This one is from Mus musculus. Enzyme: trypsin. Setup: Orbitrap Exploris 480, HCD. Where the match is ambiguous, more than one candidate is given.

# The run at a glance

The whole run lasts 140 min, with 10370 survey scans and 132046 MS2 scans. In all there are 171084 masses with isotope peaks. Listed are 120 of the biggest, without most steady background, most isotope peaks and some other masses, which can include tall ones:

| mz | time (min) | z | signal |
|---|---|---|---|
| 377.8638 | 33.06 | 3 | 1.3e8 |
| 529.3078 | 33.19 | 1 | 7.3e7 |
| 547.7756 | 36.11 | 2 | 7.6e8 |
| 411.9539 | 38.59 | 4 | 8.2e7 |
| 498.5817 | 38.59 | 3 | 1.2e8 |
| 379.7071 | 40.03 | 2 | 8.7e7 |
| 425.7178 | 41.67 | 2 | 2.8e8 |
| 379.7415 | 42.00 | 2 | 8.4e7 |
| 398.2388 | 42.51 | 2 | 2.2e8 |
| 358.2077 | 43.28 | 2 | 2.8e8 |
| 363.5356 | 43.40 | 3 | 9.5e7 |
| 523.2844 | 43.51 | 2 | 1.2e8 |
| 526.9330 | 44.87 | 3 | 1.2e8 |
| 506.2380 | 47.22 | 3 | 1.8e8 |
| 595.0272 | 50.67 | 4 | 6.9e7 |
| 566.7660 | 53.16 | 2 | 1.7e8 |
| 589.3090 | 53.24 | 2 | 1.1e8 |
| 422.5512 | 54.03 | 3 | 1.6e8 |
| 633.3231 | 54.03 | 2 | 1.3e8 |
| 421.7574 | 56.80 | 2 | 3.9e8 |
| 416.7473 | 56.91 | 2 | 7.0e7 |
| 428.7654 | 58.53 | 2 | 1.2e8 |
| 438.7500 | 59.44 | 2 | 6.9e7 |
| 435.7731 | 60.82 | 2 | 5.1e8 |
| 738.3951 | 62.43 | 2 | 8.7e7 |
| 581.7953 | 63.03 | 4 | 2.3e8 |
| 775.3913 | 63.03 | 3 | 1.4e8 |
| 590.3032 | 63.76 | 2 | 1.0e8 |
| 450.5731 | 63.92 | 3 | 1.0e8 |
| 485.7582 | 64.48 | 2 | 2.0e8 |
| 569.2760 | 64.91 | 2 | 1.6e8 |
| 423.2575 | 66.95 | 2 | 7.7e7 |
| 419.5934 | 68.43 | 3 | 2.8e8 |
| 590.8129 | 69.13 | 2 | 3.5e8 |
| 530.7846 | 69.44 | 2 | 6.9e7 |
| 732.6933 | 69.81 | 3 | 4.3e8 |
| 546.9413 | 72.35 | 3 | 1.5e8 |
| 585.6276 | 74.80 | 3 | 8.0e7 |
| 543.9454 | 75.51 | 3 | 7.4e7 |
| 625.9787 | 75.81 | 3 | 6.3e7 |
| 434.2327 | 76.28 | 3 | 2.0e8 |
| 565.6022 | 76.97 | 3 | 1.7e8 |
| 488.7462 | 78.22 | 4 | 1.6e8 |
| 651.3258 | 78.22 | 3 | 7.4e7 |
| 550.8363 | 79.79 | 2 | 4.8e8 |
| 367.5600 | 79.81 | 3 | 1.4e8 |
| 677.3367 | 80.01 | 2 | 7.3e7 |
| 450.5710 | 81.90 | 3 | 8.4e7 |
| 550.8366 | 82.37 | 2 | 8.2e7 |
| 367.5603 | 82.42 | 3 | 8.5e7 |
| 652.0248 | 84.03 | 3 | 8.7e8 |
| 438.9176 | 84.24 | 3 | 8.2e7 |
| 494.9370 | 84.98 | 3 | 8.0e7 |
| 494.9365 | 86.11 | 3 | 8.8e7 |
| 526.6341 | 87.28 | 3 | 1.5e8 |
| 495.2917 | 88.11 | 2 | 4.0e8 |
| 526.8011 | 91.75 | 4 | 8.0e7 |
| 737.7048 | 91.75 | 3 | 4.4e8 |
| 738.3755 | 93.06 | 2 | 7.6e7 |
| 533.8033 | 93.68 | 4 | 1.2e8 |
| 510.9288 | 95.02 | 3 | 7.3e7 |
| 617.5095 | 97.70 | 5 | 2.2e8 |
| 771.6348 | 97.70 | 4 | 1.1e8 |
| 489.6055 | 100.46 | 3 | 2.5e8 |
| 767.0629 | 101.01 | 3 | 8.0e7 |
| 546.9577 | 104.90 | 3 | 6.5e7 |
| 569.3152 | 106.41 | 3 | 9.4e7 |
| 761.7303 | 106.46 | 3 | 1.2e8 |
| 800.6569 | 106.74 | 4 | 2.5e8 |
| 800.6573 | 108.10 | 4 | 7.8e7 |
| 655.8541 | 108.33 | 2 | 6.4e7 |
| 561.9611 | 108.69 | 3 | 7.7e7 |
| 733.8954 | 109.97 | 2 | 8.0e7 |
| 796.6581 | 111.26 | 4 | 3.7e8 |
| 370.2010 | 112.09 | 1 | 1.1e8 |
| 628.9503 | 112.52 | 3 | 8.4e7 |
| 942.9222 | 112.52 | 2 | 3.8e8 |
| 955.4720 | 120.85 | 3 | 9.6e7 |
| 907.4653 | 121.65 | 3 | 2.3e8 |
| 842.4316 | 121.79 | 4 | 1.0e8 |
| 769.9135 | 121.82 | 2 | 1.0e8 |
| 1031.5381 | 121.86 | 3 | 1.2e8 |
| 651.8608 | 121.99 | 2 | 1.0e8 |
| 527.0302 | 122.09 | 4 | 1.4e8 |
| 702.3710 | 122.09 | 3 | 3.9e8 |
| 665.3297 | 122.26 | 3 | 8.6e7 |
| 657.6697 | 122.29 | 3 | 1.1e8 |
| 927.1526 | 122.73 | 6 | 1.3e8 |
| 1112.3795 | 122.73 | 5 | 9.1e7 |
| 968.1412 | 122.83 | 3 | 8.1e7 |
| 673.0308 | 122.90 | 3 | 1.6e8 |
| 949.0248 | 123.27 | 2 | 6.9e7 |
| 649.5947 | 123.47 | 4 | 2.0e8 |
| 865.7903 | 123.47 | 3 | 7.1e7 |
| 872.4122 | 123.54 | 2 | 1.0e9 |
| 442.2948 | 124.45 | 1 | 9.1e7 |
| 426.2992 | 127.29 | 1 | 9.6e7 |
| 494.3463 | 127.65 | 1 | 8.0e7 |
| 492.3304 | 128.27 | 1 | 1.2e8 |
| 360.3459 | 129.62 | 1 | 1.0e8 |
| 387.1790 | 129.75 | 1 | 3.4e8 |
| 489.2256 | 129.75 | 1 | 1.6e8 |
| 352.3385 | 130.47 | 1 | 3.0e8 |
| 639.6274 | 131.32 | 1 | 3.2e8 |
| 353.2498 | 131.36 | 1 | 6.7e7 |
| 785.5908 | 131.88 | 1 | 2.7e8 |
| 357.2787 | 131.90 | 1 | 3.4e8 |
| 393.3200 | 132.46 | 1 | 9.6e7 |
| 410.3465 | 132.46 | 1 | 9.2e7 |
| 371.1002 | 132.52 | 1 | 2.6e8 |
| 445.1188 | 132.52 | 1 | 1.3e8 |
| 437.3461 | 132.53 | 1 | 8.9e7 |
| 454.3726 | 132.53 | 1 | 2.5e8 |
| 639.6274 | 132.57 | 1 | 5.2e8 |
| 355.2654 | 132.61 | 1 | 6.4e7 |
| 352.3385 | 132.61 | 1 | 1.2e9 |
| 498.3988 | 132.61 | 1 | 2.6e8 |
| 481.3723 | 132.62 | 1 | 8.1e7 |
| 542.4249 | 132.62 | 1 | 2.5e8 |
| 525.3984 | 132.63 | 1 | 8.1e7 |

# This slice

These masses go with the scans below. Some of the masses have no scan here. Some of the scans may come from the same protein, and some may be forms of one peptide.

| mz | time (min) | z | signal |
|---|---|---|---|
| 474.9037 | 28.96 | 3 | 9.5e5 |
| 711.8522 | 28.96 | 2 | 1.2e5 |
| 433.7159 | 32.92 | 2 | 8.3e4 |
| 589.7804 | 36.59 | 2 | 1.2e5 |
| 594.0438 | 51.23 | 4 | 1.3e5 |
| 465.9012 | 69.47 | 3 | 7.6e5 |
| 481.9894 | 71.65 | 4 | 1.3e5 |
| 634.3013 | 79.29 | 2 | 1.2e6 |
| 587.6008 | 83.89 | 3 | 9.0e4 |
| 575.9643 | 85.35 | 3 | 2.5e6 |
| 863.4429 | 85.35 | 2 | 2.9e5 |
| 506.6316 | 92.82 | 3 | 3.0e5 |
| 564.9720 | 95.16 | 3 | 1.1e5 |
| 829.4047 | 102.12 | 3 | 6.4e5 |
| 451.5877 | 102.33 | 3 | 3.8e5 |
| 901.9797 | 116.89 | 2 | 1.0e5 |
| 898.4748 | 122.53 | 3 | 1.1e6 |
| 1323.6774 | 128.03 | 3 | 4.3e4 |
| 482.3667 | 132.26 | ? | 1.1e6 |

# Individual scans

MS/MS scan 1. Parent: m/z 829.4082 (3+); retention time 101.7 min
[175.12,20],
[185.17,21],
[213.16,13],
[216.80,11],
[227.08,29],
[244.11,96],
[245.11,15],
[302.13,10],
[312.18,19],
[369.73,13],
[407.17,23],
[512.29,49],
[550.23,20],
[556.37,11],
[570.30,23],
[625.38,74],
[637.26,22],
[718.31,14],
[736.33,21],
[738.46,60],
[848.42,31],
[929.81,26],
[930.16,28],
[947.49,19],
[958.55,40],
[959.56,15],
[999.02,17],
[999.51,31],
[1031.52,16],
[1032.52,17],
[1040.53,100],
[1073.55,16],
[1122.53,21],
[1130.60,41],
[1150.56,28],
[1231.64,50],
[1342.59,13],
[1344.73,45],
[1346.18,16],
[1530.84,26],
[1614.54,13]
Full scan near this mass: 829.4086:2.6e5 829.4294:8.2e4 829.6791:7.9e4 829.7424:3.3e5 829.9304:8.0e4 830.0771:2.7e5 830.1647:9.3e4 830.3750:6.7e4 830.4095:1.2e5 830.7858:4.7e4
Annotated peaks:
175.12	y1 +R
312.18	y2 +H
512.29	y4 +SI
625.38	y5 +L
738.46	y6 +I
369.73	y6 2+
958.55	y8 +GY
1130.60	y10 +GD
1231.64	y11 +T
1344.73	y12 +L
1530.84	y14 +SV
1040.53	y19 2+
1150.56	y21 2+ +GY
244.11	b2 +WG
407.17	b3 +Y
1031.52	y19-H2O 2+
185.17	internal-VL-CO
213.16	internal-VL
550.23	internal-PGEEH
637.26	internal-PGEEHS
Call: WGYPGEEHSVLTGDGYILSIHR
Estimated confidence: 0.99
Source protein: Lysosomal acid lipase/cholesteryl ester hydrolase (Lipa, Q9Z0M5)

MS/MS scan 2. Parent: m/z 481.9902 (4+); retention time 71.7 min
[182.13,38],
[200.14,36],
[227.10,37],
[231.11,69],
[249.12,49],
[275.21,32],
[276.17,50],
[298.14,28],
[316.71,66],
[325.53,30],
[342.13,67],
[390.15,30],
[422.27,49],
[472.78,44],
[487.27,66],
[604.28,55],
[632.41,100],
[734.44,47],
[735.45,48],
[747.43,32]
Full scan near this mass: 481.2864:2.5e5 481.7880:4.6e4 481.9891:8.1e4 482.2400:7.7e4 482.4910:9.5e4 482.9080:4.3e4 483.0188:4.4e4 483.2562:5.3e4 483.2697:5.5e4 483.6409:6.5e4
Annotated peaks:
275.21	y2 +KK
422.27	y3 +F
632.41	y5 +PL
316.71	y5 2+
747.43	y6 +D
487.27	y8 2+ +PE
390.15	b3-H2O
249.12	a2
200.14	internal-AK
227.10	internal-PE
276.17	internal-FK
342.13	internal-PED
Call: EFMAKEDTPEDPLFKK
Estimated confidence: 0.90
Source protein: Dehydrogenase/reductase SDR family member 1 (Dhrs1, Q99L04)

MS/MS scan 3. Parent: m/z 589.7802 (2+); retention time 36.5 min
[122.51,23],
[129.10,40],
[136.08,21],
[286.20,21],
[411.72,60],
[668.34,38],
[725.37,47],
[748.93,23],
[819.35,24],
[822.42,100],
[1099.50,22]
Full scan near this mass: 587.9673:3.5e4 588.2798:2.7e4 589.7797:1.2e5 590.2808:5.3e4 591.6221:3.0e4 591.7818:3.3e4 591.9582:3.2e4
Annotated peaks:
668.34	y5
725.37	y6 +G
822.42	y7 +P
411.72	y7 2+
Call: [Acetyl]-AENPGLENHR
Estimated confidence: 0.90
Source protein: Importin subunit alpha-4 (Kpna3, O35344)

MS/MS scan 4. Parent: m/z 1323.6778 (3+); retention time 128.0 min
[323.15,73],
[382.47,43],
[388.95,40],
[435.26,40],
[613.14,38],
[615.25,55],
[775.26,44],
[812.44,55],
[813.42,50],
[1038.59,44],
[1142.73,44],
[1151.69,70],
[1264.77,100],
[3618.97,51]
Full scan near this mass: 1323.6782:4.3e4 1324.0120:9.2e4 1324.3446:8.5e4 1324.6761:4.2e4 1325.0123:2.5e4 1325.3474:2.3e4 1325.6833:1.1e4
Annotated peaks:
812.44	y7
1151.69	y10 +LLI
1264.77	y11 +I
323.15	b3 +NHA
615.25	b5 +YE
Call: NHAYEPLASFLDFITYSYMIDNVILLITGTLHQR
Estimated confidence: 0.60
Also possible: none of these (0.40)
Source protein: V-type proton ATPase subunit d 1 (Atp6v0d1, P51863), if the peptide is right

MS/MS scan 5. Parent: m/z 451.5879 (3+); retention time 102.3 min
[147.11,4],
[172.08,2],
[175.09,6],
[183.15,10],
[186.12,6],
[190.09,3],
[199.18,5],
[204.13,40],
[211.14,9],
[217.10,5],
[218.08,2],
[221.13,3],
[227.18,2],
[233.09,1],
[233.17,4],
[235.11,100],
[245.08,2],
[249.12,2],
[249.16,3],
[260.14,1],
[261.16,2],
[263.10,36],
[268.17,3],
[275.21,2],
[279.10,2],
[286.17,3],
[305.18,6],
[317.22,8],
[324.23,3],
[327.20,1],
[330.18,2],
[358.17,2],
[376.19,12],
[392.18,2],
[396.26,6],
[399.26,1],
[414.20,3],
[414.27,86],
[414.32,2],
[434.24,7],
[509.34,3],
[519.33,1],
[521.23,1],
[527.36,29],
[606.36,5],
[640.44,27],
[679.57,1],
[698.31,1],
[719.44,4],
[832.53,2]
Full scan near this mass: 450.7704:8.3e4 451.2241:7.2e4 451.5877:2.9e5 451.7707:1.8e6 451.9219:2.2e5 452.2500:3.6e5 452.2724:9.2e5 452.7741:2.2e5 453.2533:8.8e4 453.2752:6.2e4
Annotated peaks:
147.11	y1 +K
275.21	y2 +K
519.33	y4 +LM
606.36	y5 +S
719.44	y6 +I
832.53	y7 +I
392.18	b3 +LYD
521.23	b4 +E
249.16	a2
Call: LYDEIISLMKK
Estimated confidence: 0.90
Source protein: Lysosomal acid lipase/cholesteryl ester hydrolase (Lipa, Q9Z0M5)

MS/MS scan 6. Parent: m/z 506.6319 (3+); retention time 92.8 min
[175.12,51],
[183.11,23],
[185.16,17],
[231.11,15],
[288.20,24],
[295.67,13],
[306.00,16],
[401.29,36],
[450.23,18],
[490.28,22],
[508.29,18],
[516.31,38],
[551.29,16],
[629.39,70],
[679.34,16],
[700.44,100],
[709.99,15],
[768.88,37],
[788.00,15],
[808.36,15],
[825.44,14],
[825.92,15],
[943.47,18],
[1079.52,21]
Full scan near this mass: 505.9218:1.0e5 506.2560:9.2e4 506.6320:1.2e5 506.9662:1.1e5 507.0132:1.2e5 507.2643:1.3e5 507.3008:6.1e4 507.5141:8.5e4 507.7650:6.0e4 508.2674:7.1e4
Annotated peaks:
175.12	y1 +R
288.20	y2 +L
401.29	y3 +L
516.31	y4 +D
629.39	y5 +L
700.44	y6 +A
508.29	b4
490.28	b4-H2O
Call: EHKLPNVALDLLR
Estimated confidence: 0.99
Source protein: Myb-binding protein 1A (Mybbp1a, Q7TPV4)

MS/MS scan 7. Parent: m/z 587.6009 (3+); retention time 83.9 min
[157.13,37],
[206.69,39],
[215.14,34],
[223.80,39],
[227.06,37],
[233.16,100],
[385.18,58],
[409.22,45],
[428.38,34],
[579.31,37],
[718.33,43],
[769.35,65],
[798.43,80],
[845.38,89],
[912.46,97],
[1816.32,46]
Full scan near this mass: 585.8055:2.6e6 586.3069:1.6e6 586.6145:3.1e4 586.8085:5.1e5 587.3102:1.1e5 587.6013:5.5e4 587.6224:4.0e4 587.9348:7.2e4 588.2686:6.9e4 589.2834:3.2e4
Annotated peaks: none
Call: unassigned

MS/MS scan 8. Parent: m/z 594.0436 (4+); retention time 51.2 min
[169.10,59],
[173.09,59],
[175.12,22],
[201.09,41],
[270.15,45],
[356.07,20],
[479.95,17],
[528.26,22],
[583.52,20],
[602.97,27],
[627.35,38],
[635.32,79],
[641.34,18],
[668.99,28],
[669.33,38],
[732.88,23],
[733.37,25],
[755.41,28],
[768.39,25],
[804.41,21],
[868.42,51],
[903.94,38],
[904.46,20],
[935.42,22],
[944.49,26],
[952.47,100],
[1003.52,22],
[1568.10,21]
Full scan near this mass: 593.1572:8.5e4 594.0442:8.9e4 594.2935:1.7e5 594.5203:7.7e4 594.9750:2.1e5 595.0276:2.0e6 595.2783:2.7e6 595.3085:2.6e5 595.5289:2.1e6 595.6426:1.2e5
Annotated peaks:
175.12	y1 +R
528.26	y4 +EHS
641.34	y5 +L
732.88	y12 2+
768.39	y13 2+ +A
868.42	y15 2+ +EA
903.94	y16 2+ +A
602.97	y16 3+
952.47	y17 2+ +P
635.32	y17 3+
668.99	y18 3+ +T
201.09	b2 +AE
173.09	a2
270.15	a3
169.10	internal-PA
Call: AEPATPAEAAQSDRHSLLEHSR
Estimated confidence: 0.90
Source protein: Myb-binding protein 1A (Mybbp1a, Q7TPV4)

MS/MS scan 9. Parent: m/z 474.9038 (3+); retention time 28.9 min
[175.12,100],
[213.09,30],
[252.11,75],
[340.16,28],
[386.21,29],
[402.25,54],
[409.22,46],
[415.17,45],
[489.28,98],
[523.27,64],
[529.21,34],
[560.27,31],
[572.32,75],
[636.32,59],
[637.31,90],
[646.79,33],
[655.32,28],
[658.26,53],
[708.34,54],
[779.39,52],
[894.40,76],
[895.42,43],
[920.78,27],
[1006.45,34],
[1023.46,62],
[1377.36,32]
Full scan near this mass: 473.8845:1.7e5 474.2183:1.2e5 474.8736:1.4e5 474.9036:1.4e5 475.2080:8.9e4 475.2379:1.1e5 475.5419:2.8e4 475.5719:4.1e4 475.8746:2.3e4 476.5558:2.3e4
Annotated peaks:
175.12	y1 +R
409.22	y3 +YA
523.27	y4 +N
637.31	y5 +N
708.34	y6 +A
779.39	y7 +A
894.40	y8 +D
1023.46	y9 +E
655.32	y12 2+ +TGK
1006.45	y9-NH3
646.79	y12-NH3 2+
Call: ITGKEDAANNYAR
Estimated confidence: 0.99
Source protein: Tubulin alpha-1A chain (Tuba1a, P68369) (or a close relative)

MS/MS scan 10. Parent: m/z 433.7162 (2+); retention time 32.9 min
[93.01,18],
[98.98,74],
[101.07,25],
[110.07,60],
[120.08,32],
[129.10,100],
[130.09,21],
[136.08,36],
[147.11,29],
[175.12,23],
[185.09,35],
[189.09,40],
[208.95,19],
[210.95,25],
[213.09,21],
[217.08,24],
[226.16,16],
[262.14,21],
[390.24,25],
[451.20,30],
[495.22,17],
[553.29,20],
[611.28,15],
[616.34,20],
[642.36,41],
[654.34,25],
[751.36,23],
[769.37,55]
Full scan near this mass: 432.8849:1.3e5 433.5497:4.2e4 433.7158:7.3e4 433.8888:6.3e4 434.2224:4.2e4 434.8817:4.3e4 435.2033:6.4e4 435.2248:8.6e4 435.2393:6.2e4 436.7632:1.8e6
Annotated peaks:
147.11	y1 +K
262.14	y2 +D
390.24	y3 +K
553.29	y4 +Y
654.34	y5 +T
769.37	y6 +D
213.09	b2 +PD
129.10	y1-H2O
130.09	y1-NH3
751.36	y6-H2O
185.09	a2
136.08	imm Y
Call: PDTYKDK
Estimated confidence: 0.99
Source protein: Set1/Ash2 histone methyltransferase complex subunit ASH2 (Ash2l, Q91X20)

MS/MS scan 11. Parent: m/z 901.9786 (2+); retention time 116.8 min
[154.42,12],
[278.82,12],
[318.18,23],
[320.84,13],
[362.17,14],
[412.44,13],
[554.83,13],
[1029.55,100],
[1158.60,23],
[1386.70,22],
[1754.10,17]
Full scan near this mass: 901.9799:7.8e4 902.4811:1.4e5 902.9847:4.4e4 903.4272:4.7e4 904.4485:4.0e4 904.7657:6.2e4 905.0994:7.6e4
Annotated peaks:
1029.55	y9
1158.60	y10 +E
1386.70	y12 +DL
318.18	b3 +AVF
Call: AVFVDLEPTVIDEVRT
Estimated confidence: 0.90
Source protein: Tubulin alpha-1A chain (Tuba1a, P68369) (or a close relative)

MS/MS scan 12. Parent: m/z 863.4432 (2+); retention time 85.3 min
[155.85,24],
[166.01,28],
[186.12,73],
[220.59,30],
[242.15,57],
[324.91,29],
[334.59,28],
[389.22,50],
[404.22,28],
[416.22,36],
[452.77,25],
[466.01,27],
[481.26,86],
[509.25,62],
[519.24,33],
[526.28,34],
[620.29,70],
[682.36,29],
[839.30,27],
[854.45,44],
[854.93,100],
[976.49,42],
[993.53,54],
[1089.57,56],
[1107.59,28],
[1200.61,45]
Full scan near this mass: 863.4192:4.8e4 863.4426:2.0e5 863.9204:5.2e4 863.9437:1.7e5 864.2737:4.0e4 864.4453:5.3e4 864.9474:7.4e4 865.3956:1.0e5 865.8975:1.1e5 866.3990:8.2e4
Annotated peaks:
519.24	y5
620.29	y6 +T
1200.61	y11
242.15	b2 +QL
389.22	b3 +F
526.28	b4 +H
993.53	b8
509.25	b4-NH3
976.49	b8-NH3
1089.57	b9-NH3
854.45	prec-H2O 2+
854.93	prec-NH3 2+
186.12	internal-GK
416.22	internal-TGKE
Call: QLFHPEQLITGKEDA
Estimated confidence: 0.90
Source protein: Tubulin alpha-1A chain (Tuba1a, P68369) (or a close relative)

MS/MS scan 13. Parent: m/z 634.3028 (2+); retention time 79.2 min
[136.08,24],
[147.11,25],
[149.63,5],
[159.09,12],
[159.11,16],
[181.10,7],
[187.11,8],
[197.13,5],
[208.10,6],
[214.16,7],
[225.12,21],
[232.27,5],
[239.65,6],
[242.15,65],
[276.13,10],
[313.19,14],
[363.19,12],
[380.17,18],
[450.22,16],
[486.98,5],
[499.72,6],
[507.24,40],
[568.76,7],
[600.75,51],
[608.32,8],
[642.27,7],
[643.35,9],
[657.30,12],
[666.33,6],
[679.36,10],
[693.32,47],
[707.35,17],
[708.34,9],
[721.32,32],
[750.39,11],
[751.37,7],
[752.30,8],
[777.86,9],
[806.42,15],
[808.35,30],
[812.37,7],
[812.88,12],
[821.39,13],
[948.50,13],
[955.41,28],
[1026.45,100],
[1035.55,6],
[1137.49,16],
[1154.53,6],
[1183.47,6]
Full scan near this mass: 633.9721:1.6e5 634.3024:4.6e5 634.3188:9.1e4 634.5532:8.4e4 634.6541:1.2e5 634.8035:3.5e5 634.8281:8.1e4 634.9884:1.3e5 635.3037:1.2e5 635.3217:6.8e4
Annotated peaks:
147.11	y1 +K
363.19	y3 +SE
450.22	y4 +S
507.24	y5 +G
693.32	y6 +W
808.35	y7 +D
955.41	y8 +F
1026.45	y9 +A
242.15	b2 +LQ
313.19	b3 +A
1137.49	y10-NH3
568.76	y10-H2O 2+
225.12	b2-NH3
214.16	a2
159.09	imm W
Call: LQAFDWGSSEK
Estimated confidence: 0.99
Source protein: Lysosomal acid lipase/cholesteryl ester hydrolase (Lipa, Q9Z0M5)

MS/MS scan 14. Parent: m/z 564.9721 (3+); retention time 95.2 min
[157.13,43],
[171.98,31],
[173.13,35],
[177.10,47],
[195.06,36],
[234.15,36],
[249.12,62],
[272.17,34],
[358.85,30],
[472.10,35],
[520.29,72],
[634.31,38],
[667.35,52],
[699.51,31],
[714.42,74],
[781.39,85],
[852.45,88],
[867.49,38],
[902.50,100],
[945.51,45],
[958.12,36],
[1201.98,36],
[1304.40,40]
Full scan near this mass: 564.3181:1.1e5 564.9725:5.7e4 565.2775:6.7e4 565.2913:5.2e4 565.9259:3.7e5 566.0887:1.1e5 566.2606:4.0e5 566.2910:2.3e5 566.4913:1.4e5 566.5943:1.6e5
Annotated peaks: none
Call: unidentified

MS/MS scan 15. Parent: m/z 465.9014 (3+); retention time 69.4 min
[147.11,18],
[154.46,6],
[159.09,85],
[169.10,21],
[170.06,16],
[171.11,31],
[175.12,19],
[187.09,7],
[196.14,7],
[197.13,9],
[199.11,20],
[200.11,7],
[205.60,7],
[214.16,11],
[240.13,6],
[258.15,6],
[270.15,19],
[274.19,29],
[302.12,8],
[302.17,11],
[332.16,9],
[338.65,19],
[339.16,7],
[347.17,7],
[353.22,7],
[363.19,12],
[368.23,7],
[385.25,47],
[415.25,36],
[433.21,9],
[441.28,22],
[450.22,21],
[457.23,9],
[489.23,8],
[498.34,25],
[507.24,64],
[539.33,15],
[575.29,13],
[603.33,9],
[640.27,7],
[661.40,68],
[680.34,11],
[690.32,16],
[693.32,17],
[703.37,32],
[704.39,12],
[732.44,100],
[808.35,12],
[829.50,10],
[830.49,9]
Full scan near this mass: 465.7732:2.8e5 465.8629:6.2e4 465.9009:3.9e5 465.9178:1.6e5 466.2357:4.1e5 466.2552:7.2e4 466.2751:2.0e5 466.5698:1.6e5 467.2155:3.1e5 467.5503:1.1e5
Relative to scan 13, this peptide measures about 128.09 Da heavier. The peaks in common include scan 13's y1, y3, y4, y5, y6 and y7. Moved by the same mass: that scan's b3 to 441.28 (b4 here).
Annotated peaks:
147.11	y1 +K
363.19	y3 +SE
450.22	y4 +S
507.24	y5 +G
693.32	y6 +W
808.35	y7 +D
441.28	b4
703.37	b6 +FD
258.15	y2-H2O
489.23	y5-H2O
338.65	y6-NH3 2+
353.22	b3-NH3
347.17	internal-QAF
159.09	imm W
Call: KLQAFDWGSSEK
Estimated confidence: 0.99
Source protein: Lysosomal acid lipase/cholesteryl ester hydrolase (Lipa, Q9Z0M5)
Looks chimeric with: TPAYIPIR [z=2] - y1 175.12, b2 199.11, b3 270.15, y3 385.25, b4 433.21, y4 498.34, y5 661.40, y6 732.44

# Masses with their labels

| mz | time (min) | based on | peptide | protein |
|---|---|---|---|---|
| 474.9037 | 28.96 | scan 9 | ITGKEDAANNYAR | Tuba1a (or a close relative) |
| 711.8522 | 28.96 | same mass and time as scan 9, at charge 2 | ITGKEDAANNYAR | Tuba1a (or a close relative) |
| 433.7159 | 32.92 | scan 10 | PDTYKDK | Ash2l |
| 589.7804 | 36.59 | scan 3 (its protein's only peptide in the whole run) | [Acetyl]-AENPGLENHR | Kpna3 (rests on one peptide) |
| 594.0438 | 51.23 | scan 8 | AEPATPAEAAQSDRHSLLEHSR | Mybbp1a |
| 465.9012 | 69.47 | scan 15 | KLQAFDWGSSEK | Lipa |
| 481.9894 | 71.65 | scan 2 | EFMAKEDTPEDPLFKK | Dhrs1 |
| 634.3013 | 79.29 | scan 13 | LQAFDWGSSEK | Lipa |
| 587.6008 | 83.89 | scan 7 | unknown | - |
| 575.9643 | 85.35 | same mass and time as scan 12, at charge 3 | QLFHPEQLITGKEDA | Tuba1a (or a close relative) |
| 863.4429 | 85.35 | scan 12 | QLFHPEQLITGKEDA | Tuba1a (or a close relative) |
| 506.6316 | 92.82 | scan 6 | EHKLPNVALDLLR | Mybbp1a |
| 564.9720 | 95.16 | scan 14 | unknown | - |
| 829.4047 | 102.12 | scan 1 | WGYPGEEHSVLTGDGYILSIHR | Lipa |
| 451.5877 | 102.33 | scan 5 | LYDEIISLMKK | Lipa |
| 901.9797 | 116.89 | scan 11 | AVFVDLEPTVIDEVRT | Tuba1a (or a close relative) |
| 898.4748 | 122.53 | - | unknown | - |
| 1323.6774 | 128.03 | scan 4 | NHAYEPLASFLDFITYSYMIDNVILLITGTLHQR (uncertain) | Atp6v0d1, if the peptide is right |
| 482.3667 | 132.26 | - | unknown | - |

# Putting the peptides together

- Scans 1, 5, 13 and 15: 4 peptides of Lysosomal acid lipase/cholesteryl ester hydrolase (Lipa, Q9Z0M5). These scans cover residues 42-63, 302-313 and 385-395 of its 397 residues.
- Scans 6 and 8: 2 peptides of Myb-binding protein 1A (Mybbp1a, Q7TPV4). These scans cover residues 10-31 and 259-271 of its 1344 residues.
- Scans 9, 11 and 12: 3 peptides of Tubulin alpha-1A chain (Tuba1a, P68369). These scans cover residues 65-80 and 85-105 of its 451 residues. Each could also come from a close relative.